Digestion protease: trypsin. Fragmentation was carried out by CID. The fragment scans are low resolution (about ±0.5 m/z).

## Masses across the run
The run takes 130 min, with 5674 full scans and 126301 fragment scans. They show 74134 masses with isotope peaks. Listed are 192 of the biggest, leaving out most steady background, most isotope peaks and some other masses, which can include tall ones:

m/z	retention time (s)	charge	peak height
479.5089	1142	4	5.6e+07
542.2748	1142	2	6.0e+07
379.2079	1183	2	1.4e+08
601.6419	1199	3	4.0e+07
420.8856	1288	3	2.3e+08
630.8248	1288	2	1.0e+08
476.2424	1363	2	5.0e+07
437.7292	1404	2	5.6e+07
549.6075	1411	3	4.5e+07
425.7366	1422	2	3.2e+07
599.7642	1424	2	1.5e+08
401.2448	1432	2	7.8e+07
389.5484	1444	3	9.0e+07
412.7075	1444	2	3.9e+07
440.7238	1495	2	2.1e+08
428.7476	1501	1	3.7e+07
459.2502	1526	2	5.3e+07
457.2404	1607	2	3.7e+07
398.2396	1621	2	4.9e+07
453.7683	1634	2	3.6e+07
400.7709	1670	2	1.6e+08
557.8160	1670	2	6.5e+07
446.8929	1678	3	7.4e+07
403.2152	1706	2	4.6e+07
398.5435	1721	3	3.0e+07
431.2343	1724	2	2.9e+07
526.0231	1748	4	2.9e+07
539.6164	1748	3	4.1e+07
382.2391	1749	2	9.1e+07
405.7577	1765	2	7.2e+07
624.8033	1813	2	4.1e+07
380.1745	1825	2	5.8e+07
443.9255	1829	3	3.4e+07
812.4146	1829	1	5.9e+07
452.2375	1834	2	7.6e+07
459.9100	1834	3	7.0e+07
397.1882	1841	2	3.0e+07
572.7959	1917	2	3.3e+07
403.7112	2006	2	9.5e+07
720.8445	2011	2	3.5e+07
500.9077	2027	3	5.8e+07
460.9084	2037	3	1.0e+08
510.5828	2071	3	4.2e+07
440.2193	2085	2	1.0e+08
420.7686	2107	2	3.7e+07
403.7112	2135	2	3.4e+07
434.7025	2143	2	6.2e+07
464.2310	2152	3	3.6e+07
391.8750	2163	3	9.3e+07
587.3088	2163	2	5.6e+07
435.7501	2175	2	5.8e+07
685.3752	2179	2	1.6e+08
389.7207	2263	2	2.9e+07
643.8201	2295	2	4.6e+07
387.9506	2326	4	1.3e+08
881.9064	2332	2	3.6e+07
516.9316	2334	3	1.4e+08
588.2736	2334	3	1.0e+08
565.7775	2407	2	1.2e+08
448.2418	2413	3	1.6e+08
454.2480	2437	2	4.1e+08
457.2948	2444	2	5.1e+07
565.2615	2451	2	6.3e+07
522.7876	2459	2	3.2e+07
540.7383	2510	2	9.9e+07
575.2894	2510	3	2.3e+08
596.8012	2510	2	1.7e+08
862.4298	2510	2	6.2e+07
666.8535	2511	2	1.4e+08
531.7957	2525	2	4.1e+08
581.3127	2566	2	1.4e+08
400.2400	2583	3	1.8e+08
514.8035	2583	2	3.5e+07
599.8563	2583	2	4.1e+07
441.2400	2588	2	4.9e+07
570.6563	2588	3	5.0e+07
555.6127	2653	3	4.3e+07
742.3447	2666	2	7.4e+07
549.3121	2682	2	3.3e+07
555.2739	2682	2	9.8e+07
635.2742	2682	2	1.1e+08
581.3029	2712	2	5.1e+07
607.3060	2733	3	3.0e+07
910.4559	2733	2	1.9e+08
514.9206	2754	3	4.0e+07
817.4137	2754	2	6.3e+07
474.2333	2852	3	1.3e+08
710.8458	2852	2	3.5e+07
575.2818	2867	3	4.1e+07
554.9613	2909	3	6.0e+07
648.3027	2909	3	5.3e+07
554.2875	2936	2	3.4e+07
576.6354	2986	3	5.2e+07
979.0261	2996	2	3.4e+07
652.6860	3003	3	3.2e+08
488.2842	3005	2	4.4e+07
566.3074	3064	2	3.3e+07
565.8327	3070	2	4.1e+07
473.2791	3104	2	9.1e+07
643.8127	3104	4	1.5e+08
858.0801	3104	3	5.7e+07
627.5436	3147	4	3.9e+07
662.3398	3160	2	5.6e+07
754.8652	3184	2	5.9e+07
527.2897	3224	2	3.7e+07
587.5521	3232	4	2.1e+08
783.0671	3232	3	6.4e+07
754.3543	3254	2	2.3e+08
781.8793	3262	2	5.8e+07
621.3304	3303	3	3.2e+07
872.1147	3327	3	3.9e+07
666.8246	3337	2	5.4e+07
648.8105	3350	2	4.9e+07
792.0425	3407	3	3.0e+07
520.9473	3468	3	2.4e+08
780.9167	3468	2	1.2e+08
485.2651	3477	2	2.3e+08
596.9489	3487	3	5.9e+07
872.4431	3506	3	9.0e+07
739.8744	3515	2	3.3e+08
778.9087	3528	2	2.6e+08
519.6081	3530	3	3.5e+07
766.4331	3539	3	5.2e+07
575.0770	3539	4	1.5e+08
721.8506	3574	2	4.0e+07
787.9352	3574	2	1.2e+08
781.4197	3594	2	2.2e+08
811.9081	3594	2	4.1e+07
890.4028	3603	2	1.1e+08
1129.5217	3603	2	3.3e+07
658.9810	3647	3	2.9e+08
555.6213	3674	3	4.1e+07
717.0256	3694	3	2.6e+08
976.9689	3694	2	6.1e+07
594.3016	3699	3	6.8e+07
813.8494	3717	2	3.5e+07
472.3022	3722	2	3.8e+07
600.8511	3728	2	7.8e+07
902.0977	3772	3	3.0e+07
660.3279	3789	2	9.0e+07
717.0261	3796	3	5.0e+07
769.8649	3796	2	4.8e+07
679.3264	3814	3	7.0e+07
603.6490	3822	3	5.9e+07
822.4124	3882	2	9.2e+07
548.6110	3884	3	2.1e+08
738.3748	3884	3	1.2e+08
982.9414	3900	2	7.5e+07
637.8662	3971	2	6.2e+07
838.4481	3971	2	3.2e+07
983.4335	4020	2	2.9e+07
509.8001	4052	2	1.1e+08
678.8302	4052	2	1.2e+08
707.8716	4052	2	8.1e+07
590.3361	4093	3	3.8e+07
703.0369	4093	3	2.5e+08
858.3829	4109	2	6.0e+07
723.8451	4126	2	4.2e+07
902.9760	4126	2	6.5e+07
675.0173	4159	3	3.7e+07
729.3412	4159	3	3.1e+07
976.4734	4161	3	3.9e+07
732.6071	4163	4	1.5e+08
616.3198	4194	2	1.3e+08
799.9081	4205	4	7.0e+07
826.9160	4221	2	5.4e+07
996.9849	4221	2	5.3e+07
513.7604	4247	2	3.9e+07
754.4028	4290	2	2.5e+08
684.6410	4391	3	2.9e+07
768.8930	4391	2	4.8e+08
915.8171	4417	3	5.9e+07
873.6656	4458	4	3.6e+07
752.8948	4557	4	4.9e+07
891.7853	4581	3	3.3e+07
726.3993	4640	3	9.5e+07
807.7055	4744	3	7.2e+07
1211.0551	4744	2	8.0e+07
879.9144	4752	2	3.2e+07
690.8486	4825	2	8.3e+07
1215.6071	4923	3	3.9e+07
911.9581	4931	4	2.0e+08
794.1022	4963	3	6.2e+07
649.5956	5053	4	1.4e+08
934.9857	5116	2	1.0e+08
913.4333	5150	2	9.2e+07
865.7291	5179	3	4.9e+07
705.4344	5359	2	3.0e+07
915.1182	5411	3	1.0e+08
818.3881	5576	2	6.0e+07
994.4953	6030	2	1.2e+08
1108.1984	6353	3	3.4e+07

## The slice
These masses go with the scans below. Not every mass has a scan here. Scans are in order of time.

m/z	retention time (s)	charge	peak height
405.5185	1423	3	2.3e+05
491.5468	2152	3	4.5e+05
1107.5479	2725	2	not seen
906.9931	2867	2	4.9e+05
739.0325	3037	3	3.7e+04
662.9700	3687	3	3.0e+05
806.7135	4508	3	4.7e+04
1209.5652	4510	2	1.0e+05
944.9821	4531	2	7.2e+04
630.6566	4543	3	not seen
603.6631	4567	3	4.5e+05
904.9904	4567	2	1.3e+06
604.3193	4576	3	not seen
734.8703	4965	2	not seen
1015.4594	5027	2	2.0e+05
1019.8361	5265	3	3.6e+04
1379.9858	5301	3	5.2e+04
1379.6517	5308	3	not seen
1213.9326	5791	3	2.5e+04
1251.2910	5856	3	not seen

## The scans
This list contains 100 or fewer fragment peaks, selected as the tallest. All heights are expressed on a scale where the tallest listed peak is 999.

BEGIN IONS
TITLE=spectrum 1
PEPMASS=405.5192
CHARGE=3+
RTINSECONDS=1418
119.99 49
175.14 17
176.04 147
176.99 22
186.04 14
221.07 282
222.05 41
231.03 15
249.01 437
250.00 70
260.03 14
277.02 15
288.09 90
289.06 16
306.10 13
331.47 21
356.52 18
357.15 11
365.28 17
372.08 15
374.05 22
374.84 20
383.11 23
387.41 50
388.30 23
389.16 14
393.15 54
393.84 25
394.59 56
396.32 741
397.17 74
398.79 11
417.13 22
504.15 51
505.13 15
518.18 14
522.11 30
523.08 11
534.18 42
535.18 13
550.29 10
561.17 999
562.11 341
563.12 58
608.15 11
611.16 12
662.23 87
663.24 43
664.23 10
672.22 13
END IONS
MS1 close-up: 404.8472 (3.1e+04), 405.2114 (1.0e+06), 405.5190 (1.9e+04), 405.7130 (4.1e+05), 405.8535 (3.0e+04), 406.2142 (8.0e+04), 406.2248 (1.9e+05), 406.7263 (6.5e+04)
Top hit: not identified

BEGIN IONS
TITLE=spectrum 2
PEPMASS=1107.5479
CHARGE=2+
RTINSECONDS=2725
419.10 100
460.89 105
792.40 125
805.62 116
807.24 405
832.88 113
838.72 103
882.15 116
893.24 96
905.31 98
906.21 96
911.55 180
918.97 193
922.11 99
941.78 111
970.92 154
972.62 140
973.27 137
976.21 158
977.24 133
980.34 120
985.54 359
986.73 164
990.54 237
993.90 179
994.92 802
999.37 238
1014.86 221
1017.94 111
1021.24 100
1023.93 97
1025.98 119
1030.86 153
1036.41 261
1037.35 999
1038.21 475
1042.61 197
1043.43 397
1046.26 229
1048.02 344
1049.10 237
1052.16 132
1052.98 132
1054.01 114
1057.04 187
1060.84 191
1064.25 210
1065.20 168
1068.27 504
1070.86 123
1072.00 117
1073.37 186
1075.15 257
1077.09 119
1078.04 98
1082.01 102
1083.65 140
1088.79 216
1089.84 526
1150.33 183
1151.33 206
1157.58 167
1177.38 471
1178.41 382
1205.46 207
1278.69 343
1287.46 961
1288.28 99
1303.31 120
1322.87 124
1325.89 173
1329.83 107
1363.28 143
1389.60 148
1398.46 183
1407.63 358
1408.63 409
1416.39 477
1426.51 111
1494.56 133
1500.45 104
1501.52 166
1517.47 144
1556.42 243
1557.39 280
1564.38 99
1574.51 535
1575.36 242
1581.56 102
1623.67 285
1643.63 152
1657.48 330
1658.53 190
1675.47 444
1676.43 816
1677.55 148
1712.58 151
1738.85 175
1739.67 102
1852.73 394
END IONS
Top hit: ILAQITGTEHLTESENDNTK
Confidence: confident, 99%
Interpreted peaks:
- 807.24: y7+
- 1037.35: y9+
- 1150.33: y10+
- 1287.46: y11+
- 1416.39: y12+
- 1517.47: y13+
- 1574.51: y14+
- 1675.47: y15+
- 994.92: y18++
- 1177.38: b11+
- 1278.69: b12+
- 1407.63: b13+
- 1494.56: b14+
- 1623.67: b15+
- 1852.73: b17+
- 1398.46: y12-H2O+
- 1389.60: b13-H2O+
- 1036.41: a10+
- 1038.21: y9+ isotope
- 1178.41: b11+ isotope
- 1288.28: y11+ isotope
- 1575.36: y14+ isotope

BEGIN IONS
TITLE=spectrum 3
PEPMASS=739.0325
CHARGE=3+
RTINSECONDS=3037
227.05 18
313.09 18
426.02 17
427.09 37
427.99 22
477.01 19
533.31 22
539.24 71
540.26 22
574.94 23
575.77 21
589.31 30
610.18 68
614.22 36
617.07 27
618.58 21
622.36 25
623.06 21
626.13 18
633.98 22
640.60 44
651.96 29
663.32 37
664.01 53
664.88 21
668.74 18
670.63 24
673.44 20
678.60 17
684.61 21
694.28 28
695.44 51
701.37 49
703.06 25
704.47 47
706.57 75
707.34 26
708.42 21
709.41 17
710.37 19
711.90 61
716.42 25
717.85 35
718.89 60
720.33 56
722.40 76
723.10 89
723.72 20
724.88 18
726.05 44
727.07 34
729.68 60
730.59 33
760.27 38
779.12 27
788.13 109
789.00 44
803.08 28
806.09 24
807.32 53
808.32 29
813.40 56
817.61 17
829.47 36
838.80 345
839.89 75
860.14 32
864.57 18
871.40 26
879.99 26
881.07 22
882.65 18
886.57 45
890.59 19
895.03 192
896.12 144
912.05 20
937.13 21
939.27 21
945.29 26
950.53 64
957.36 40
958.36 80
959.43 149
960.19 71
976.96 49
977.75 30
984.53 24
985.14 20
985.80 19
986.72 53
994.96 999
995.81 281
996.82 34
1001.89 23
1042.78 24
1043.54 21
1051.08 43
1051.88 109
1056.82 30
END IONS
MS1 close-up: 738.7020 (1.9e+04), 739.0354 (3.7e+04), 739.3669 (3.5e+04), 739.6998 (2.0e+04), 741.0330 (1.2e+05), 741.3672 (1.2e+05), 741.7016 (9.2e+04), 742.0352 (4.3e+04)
Top hit: ILAQITGTEHLTESENDNTK isolated at M+1
Confidence: unlikely, 30%
Close rivals: ILAQITGTEHLTESEN(deam)DNTK (unlikely, 25%); ILAQITGTEHLTESENDN(deam)TK (unlikely, 10%); ILAQ(deam)ITGTEHLTESENDNTK (unlikely, 10%)
Interpreted peaks (first sequence):
- 720.33: y6+
- 807.32: y7+
- 788.13: y14++
- 838.80: y15++
- 895.03: y16++
- 959.43: y17++
- 994.96: y18++
- 539.24: b5+
- 540.26: b5+ isotope
- 808.32: y7+ isotope

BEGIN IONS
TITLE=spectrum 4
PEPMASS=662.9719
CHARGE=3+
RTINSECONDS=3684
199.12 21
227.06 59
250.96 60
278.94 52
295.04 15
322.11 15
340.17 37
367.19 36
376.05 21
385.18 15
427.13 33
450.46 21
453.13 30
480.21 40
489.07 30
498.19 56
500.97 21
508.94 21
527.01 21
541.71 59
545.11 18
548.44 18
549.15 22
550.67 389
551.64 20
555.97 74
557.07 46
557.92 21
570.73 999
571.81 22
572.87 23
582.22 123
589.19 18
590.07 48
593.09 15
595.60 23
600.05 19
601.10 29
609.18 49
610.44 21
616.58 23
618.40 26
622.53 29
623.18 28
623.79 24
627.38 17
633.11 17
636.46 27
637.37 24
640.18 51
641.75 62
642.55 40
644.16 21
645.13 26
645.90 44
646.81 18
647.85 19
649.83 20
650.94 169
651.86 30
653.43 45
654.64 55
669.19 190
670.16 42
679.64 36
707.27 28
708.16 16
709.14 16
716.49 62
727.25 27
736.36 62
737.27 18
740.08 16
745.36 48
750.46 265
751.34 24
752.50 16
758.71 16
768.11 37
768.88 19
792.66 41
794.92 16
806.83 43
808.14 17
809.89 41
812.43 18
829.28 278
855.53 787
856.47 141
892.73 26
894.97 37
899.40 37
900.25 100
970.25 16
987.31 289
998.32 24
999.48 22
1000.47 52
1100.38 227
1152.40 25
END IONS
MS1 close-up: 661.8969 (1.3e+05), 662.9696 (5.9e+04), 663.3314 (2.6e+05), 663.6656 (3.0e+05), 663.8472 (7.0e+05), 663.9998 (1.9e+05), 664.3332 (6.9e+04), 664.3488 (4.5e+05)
Top hit: ELKDSEDSLDSVLCYDR
Confidence: probable, 95%
Interpreted peaks:
- 453.13: y3+
- 669.19: y5+
- 855.53: y7+
- 582.22: y15+++
- 650.94: b12-H2O++
- 670.16: y5+ isotope
- 856.47: y7+ isotope

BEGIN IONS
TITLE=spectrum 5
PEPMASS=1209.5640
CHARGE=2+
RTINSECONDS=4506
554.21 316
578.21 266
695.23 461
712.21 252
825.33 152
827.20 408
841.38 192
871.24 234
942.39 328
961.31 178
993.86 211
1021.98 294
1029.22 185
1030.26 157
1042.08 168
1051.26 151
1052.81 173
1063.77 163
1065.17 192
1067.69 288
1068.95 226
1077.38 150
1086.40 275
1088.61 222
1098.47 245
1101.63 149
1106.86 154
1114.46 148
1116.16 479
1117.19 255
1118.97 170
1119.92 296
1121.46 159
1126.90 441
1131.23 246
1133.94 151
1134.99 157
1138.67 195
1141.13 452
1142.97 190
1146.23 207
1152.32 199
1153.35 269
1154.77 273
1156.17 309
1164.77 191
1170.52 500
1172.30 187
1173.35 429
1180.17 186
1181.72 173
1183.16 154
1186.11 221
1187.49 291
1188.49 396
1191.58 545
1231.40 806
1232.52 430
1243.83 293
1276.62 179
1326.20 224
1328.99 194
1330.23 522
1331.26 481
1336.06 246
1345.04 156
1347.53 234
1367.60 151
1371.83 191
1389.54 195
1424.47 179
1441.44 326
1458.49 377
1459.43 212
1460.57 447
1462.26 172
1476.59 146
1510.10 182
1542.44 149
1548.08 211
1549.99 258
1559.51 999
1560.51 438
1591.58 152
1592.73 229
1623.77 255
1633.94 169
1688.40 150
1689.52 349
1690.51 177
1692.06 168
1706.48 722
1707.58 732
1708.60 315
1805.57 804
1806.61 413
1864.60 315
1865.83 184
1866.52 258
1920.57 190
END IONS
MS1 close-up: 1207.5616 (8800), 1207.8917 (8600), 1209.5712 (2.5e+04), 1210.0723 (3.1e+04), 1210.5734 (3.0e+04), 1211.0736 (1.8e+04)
Top hit: NNVATLVFTQVDSSDSGEYICR
Confidence: confident, 99%
Interpreted peaks:
- 554.21: y4+
- 827.20: y7+
- 1029.22: y9+
- 1116.16: y10+
- 1231.40: y11+
- 1330.23: y12+
- 1458.49: y13+
- 1559.51: y14+
- 1706.48: y15+
- 1805.57: y16+
- 712.21: b7+
- 1088.61: b10+
- 1187.49: b11+
- 1389.54: b13+
- 1476.59: b14+
- 1591.58: b15+
- 1864.60: b18+
- 695.23: b7-NH3+
- 841.38: b8-H2O+
- 942.39: y8+ or b9-H2O+
- 1117.19: y10+ isotope
- 1232.52: y11+ isotope
- 1331.26: y12+ isotope
- 1459.43: y13+ isotope
- 1560.51: y14+ isotope
- 1707.58: y15+ isotope
- 1806.61: y16+ isotope

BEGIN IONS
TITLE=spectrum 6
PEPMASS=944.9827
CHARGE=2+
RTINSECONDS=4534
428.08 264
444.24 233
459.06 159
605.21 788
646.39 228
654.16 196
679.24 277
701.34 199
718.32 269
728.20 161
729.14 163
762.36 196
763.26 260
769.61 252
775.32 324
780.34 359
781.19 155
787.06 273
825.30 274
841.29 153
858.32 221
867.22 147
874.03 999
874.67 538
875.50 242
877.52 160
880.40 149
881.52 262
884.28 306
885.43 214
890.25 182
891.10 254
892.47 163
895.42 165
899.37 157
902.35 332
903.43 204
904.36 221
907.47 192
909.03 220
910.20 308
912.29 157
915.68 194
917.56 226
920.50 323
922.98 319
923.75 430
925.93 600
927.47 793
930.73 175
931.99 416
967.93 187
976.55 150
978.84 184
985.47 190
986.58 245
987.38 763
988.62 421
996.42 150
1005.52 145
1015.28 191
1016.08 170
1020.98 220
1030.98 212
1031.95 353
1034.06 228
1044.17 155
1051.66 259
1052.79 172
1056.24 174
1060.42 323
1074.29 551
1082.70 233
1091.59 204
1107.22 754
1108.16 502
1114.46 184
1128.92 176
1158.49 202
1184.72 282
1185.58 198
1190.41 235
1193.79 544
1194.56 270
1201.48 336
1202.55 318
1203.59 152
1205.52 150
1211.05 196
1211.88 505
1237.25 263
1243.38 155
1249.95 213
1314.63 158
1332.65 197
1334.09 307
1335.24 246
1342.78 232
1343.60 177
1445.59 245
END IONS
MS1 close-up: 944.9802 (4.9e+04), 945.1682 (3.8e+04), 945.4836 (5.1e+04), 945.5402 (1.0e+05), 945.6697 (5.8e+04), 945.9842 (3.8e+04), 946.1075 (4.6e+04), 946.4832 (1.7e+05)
Top hit: AEINEMTIIVEDSPLSK
Confidence: confident, 99%
Interpreted peaks:
- 444.24: y4+
- 646.39: y6+
- 775.32: y7+
- 987.38: y9+
- 1201.48: y11+
- 1332.65: y12+
- 428.08: b4+
- 902.35: b8+
- 1015.28: b9+
- 1114.46: b10+
- 1243.38: b11+
- 1445.59: b13+
- 884.28: b8-H2O+
- 885.43: b8-H2O+ isotope
- 903.43: b8+ isotope
- 1202.55: y11+ isotope

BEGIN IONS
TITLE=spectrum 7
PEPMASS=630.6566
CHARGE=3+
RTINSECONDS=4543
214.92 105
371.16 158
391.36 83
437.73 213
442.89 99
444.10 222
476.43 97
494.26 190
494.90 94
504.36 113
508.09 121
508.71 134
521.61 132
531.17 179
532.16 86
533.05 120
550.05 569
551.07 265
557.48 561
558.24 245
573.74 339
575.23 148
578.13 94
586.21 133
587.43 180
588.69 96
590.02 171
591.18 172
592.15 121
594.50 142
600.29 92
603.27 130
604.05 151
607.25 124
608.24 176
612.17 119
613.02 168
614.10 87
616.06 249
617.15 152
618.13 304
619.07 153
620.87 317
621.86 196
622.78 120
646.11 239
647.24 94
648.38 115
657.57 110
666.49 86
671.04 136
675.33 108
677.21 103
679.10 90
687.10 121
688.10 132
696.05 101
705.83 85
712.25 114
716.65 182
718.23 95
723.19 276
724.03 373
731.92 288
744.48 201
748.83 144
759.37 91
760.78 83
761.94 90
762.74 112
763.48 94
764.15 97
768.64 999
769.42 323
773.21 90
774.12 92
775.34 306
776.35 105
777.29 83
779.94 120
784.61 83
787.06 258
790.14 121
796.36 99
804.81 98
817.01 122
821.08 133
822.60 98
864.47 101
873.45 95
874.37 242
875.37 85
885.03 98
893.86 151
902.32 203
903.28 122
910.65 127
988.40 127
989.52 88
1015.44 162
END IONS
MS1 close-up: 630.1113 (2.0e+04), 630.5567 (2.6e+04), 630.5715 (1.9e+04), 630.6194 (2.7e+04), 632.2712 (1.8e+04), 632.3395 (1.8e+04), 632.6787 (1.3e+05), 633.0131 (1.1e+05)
Top hit: AEINEMTIIVEDSPLSK isolated at M+1
Confidence: probable, 85%
Close rivals: AEIN(deam)EMTIIVEDSPLSK (unlikely, 15%)
Either deamidation, or the instrument picked a heavier isotope.
Interpreted peaks (first sequence):
- 444.10: y4+
- 531.17: y5+
- 646.11: y6+
- 775.34: y7+
- 874.37: y8+
- 437.73: y8++
- 494.26: y9++
- 688.10: b6+
- 902.32: b8+
- 1015.44: b9+
- 557.48: b10++ or b5+
- 647.24: y6+ isotope
- 776.35: y7+ isotope
- 875.37: y8+ isotope
- 903.28: b8+ isotope

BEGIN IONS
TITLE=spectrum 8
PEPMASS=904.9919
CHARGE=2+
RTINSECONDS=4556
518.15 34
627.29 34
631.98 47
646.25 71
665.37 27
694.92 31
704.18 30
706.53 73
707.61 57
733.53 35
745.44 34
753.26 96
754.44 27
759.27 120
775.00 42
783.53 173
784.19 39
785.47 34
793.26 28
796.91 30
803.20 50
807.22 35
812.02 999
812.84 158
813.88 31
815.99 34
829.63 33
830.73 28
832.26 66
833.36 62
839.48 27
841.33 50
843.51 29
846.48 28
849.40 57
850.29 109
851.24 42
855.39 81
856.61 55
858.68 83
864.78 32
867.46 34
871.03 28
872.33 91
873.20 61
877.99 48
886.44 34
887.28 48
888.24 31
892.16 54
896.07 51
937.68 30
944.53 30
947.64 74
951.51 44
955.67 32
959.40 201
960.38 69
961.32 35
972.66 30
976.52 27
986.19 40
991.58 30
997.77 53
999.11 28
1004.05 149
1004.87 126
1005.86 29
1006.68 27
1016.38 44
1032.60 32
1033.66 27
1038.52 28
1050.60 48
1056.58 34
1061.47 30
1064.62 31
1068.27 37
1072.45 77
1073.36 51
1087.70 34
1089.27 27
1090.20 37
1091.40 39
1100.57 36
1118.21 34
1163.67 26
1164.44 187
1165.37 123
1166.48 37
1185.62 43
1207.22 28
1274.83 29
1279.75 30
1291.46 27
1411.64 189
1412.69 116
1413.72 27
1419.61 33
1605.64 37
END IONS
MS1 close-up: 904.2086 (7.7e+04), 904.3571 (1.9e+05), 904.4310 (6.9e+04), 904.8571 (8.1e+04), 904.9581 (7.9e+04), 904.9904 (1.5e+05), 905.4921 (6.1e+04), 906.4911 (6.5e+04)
Top hit: VSPNPELLSLLQNAEGK
Confidence: confident, 99%
Interpreted peaks:
- 518.15: y5+
- 646.25: y6+
- 759.27: y7+
- 872.33: y8+
- 959.40: y9+
- 1072.45: y10+
- 1185.62: y11+
- 1411.64: y13+
- 812.02: y15++
- 850.29: b8+
- 1050.60: b10+
- 1163.67: b11+
- 832.26: b8-H2O+
- 855.39: y16++ or y8-NH3+
- 851.24: b8+ isotope
- 873.20: y8+ isotope
- 960.38: y9+ isotope
- 1073.36: y10+ isotope
- 1412.69: y13+ isotope

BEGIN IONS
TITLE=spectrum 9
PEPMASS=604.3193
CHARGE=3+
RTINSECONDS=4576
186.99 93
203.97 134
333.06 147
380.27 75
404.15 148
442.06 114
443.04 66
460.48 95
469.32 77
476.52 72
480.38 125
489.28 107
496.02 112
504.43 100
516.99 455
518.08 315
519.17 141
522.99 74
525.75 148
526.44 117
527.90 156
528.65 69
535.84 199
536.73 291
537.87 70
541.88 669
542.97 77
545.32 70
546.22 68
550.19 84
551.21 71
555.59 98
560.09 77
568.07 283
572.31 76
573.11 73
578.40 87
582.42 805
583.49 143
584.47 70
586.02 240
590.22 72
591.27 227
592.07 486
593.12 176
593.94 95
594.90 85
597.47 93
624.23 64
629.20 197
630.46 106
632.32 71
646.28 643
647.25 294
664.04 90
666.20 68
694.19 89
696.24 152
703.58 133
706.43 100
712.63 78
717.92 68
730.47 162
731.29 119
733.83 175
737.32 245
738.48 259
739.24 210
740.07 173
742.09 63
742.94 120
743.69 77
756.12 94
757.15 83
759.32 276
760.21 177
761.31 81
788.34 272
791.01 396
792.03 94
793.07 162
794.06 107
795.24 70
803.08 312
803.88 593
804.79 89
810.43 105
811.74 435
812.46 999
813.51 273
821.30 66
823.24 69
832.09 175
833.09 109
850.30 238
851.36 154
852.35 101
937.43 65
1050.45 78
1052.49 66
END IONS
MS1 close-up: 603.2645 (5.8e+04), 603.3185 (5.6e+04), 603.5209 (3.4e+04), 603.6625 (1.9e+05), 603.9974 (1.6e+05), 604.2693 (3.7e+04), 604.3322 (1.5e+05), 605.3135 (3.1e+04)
Top hit: VSPNPELLSLLQN(deam)AEGK isolated at M+1
Confidence: probable, 85%
Interpreted peaks:
- 203.97: y2+
- 333.06: y3+
- 404.15: y4+
- 812.46: y15++
- 186.99: b2+
- 624.23: b6+
- 737.32: b7+
- 850.30: b8+
- 937.43: b9+
- 469.32: b9++
- 1050.45: b10+
- 525.75: b10++
- 582.42: b11++
- 646.28: b12++
- 803.88: b15++
- 629.20: y6-H2O+
- 516.99: b10-H2O++
- 851.36: b8+ isotope

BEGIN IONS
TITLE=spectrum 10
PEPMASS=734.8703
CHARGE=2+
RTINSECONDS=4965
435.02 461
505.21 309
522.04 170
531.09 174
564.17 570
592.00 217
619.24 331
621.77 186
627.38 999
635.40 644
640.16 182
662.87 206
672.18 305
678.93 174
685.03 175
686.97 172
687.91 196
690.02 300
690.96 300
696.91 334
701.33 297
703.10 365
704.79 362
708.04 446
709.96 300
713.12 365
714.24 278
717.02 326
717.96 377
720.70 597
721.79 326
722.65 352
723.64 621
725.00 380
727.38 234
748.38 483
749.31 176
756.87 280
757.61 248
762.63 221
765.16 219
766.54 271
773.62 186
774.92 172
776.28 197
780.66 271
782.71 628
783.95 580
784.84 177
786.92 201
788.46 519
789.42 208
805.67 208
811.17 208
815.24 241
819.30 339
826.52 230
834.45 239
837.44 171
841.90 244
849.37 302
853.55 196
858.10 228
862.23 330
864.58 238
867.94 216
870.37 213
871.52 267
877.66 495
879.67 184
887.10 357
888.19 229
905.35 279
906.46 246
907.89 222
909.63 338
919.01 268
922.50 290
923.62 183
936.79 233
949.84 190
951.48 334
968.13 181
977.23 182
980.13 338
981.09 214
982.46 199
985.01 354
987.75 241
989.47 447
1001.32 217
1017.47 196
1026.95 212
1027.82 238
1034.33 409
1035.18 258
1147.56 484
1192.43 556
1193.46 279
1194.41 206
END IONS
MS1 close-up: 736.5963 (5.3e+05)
Top hit: YIDAEELAEIFR
Confidence: confident, 99%
Interpreted peaks:
- 435.02: y3+
- 564.17: y4+
- 635.40: y5+
- 748.38: y6+
- 1192.43: y10+
- 592.00: b5+
- 834.45: b7+
- 905.35: b8+
- 1034.33: b9+
- 1147.56: b10+
- 749.31: y6+ isotope
- 1035.18: b9+ isotope
- 1193.46: y10+ isotope

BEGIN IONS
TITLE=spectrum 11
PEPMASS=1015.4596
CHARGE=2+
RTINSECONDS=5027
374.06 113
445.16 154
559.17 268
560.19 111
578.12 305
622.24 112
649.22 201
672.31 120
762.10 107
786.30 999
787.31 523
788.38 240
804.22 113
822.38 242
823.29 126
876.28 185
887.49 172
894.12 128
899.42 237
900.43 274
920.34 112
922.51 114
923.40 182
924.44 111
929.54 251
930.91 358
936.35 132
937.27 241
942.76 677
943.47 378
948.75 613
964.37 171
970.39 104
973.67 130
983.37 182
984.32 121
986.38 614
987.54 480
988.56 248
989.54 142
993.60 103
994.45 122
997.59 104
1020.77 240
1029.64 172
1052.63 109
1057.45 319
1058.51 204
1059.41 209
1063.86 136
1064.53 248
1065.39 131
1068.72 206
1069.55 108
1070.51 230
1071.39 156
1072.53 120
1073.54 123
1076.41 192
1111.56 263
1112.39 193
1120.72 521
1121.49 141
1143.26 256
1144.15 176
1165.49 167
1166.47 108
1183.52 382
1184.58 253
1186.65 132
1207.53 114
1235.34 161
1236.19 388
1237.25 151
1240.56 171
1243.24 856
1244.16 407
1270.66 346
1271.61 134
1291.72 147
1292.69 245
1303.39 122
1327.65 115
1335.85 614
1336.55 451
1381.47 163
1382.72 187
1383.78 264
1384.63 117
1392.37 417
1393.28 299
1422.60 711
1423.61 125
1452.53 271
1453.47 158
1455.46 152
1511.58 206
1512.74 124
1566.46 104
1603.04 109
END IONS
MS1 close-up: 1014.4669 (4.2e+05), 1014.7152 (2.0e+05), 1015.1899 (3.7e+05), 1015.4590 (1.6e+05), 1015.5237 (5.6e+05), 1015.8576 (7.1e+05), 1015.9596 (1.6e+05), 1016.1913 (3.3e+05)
Top hit: NFELAFTMAENLANC(cam)ER
Confidence: probable, 90%
Interpreted peaks:
- 578.12: y4+
- 649.22: y5+
- 876.28: y7+
- 1076.41: y9+
- 1207.53: y10+
- 1455.46: y12+
- 1381.47: b12+
- 1452.53: b13+
- 1059.41: y9-NH3+
- 374.06: b3-NH3+
- 936.35: b8-H2O+
- 1453.47: b13+ isotope

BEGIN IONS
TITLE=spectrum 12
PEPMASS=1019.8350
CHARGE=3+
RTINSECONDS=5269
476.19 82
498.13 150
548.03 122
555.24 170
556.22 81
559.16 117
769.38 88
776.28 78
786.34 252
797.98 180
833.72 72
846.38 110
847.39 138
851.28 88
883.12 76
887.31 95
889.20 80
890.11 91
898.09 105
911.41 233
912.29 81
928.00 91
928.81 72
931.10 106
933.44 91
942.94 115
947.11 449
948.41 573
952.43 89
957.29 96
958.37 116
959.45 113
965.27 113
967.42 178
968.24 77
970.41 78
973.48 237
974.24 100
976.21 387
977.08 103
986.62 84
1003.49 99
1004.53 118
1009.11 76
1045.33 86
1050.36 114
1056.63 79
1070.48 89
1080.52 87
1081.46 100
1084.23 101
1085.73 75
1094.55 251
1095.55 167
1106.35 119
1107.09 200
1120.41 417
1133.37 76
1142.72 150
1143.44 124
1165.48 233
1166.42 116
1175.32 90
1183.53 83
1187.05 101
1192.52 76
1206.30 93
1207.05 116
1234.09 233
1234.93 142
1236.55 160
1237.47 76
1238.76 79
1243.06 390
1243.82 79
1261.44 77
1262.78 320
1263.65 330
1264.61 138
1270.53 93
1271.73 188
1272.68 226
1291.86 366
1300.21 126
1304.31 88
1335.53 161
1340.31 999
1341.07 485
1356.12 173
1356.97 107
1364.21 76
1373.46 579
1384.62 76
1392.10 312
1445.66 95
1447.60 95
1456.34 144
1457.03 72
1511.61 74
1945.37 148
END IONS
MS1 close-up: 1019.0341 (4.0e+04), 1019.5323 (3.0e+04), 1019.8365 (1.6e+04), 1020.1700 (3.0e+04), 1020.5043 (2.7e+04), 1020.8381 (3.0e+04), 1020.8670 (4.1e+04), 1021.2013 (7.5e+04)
Top hit: LAQPVWRPPEFEEELADCTAELGETVK
Confidence: confident, 98%
Interpreted peaks:
- 476.19: y4+
- 846.38: y8+
- 1050.36: y10+
- 1165.48: y11+
- 1236.55: y12+
- 1373.46: y24++
- 851.28: b7+
- 948.41: b8+
- 1045.33: b9+
- 911.41: b15++
- 947.11: b16++
- 1004.53: b17++
- 1106.35: b19++
- 1262.78: b22++
- 1291.86: b23++
- 1356.12: b24++
- 1456.34: b26++
- 1364.21: y24-H2O++
- 1166.42: y11+ isotope
- 1237.47: y12+ isotope

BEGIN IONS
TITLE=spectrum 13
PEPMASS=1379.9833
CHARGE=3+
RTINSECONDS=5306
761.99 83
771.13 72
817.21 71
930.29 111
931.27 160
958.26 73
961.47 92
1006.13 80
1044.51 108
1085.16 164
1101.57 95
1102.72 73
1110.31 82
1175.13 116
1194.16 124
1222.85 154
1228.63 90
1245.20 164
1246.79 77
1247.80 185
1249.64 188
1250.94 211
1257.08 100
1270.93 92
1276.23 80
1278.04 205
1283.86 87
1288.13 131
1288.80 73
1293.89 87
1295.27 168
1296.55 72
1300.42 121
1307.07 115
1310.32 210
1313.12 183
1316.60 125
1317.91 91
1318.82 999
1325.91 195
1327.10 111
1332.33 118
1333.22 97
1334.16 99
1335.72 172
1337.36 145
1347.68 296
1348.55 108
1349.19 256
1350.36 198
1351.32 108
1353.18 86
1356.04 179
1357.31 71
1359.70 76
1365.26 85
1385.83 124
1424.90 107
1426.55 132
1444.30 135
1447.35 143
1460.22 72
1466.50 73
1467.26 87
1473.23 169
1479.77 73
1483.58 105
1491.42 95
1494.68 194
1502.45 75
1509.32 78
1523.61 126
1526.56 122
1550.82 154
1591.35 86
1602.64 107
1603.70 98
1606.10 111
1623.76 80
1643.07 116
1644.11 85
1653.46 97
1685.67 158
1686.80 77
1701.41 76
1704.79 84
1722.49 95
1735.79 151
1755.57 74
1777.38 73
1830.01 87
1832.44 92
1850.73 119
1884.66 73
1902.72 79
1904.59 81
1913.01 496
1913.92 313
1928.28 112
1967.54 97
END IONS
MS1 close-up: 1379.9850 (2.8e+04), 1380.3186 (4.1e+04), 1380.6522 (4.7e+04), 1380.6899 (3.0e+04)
Top hit: SPKPEEWTMENN(deam)PSYTYYAYYMYANITVLNSLRK
Confidence: unlikely, 30%
Close rivals: SPKPEEWTMEN(deam)NPSYTYYAYYMYANITVLNSLRK (unlikely, 20%); SPKPEEWTMENNPSYTYYAYYMYANITVLNSLRK isolated at M+1 (unlikely, 15%)
Interpreted peaks (first sequence):
- 1228.63: y11+
- 1347.68: y22++
- 1643.07: y27++
- 1735.79: y28++
- 1913.01: y31++
- 1318.82: y32+++
- 1110.31: b18++
- 1491.42: b24++
- 1704.79: b28++
- 1246.79: y20-H2O++
- 1426.55: b12-H2O+
- 1523.61: b13-H2O+

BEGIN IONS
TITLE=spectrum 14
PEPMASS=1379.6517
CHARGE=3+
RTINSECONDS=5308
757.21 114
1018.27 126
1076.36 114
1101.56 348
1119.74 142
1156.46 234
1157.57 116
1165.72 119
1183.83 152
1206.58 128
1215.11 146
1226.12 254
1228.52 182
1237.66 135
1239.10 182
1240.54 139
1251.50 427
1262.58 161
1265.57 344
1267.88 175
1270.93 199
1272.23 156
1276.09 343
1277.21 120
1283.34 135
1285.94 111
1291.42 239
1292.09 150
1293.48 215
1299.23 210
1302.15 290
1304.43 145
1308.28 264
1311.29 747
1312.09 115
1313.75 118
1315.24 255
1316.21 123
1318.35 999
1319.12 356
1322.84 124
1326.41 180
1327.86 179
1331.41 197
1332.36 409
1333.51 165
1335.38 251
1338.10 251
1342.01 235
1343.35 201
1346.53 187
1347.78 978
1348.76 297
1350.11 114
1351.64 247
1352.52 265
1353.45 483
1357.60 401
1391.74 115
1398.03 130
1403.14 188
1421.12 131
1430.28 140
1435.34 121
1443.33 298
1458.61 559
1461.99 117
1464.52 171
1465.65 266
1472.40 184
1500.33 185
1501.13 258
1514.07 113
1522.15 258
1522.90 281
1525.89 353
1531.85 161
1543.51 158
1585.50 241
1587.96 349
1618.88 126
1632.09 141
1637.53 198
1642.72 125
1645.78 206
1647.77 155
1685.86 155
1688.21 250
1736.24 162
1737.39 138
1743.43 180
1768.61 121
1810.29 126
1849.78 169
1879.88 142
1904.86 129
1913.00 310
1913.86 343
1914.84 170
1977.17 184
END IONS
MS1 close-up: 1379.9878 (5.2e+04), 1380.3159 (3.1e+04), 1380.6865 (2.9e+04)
Top hit: SPKPEEWTMENNPSYTYYAYYMYANITVLNSLRK
Confidence: probable, 90%
Interpreted peaks:
- 1391.74: y12+
- 1522.90: y13+
- 1685.86: y14+
- 1347.78: y22++
- 1461.99: y24++
- 1525.89: y25++
- 1913.00: y31++
- 1276.09: y31+++
- 1977.17: y32++
- 1318.35: y32+++
- 1308.28: b21++
- 1299.23: y21++ or b21-H2O++

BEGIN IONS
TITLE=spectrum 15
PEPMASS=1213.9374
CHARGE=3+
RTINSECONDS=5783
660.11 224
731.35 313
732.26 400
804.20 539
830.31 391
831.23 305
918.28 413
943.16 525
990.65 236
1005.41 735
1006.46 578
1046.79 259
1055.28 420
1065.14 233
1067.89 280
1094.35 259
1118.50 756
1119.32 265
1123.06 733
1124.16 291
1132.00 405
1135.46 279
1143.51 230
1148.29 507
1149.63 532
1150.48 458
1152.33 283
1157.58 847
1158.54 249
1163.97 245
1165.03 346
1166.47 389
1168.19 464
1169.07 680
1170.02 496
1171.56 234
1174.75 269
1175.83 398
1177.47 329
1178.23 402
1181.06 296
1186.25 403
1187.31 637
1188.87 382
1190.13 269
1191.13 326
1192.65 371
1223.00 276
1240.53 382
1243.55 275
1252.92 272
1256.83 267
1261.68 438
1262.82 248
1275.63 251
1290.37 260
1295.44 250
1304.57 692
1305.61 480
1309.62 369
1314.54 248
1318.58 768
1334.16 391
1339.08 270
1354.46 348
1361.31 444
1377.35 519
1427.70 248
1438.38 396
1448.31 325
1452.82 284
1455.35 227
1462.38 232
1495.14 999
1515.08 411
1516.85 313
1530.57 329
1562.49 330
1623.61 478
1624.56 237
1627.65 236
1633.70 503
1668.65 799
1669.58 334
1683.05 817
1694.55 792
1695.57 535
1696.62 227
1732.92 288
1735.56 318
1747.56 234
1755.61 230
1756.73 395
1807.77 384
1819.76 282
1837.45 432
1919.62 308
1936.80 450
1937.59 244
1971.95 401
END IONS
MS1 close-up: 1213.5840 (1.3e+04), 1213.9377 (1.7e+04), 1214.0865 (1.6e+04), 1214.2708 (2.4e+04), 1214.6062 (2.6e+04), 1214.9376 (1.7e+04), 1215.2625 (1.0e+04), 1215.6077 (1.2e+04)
Top hit: FVQIC(cam)KEEDFMQLSPQELISVISNDSLNVEK
Confidence: probable, 90%
Interpreted peaks:
- 804.20: y7+
- 918.28: y8+
- 1005.41: y9+
- 1118.50: y10+
- 1304.57: y12+
- 830.31: y15++
- 943.16: y17++
- 1971.95: y18+
- 1132.00: y29+++
- 1427.70: b11+
- 1668.65: b13+
- 1755.61: b14+
- 1055.28: b17++
- 1169.07: b19++
- 1261.68: b21++
- 1318.58: b22++
- 1683.05: b29++
- 1747.56: b30++
- 1633.70: y28++ or b28++
- 1006.46: y9+ isotope
- 1119.32: y10+ isotope
- 1305.61: y12+ isotope
- 1669.58: b13+ isotope

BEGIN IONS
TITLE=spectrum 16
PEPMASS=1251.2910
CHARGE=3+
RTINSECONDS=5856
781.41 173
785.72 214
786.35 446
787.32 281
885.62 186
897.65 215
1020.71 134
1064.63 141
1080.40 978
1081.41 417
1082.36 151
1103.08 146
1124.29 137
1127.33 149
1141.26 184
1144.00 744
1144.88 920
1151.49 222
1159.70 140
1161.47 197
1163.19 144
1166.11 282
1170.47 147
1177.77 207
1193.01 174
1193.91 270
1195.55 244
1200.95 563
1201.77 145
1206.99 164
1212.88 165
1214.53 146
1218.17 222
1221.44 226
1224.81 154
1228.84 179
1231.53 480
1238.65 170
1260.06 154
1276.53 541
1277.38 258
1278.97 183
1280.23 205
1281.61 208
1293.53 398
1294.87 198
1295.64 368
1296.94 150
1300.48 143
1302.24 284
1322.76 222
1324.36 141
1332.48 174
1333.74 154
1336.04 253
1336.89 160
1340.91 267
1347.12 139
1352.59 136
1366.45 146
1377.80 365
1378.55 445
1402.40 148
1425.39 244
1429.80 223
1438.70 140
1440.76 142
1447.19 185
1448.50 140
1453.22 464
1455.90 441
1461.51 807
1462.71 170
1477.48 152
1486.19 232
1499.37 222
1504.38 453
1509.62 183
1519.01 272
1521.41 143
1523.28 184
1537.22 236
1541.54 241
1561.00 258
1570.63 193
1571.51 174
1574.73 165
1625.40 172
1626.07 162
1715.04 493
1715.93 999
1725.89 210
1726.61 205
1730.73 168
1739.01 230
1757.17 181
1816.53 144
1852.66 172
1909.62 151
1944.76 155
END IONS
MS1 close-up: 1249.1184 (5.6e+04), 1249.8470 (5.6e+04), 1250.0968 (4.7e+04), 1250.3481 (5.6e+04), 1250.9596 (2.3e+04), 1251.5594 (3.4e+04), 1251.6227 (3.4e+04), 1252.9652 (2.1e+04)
Top hit: FC(cam)SGDLGPESILPDTQLLDPMLAEAPTTPLAQAPGK isolated at M+1
Confidence: possible, 55%
Interpreted peaks:
- 781.41: y8+
- 1080.40: y11+
- 1151.49: y12+
- 1294.87: y25++
- 1276.53: b12+
- 1144.00: b21++
- 1200.95: b22++
- 1336.04: b25++
- 1725.89: b33++
- 1333.74: y14-H2O+
- 1081.41: y11+ isotope
- 1277.38: b12+ isotope

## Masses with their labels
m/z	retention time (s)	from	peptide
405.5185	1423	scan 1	no label
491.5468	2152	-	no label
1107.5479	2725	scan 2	ILAQITGTEHLTESENDNTK
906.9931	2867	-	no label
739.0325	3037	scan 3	ILAQITGTEHLTESENDNTK isolated at M+1 (only a guess)
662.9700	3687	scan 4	ELKDSEDSLDSVLCYDR
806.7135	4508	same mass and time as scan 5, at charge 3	NNVATLVFTQVDSSDSGEYICR
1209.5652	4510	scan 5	NNVATLVFTQVDSSDSGEYICR
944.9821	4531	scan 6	AEINEMTIIVEDSPLSK
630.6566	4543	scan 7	AEINEMTIIVEDSPLSK isolated at M+1
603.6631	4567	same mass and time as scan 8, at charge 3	VSPNPELLSLLQNAEGK
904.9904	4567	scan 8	VSPNPELLSLLQNAEGK
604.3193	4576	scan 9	VSPNPELLSLLQN(deam)AEGK isolated at M+1
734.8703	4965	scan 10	YIDAEELAEIFR
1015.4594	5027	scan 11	NFELAFTMAENLANC(cam)ER
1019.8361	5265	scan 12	LAQPVWRPPEFEEELADCTAELGETVK
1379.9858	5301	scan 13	SPKPEEWTMENN(deam)PSYTYYAYYMYANITVLNSLRK (only a guess)
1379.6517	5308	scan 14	SPKPEEWTMENNPSYTYYAYYMYANITVLNSLRK
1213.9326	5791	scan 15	FVQIC(cam)KEEDFMQLSPQELISVISNDSLNVEK
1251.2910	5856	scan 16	FC(cam)SGDLGPESILPDTQLLDPMLAEAPTTPLAQAPGK isolated at M+1 (uncertain)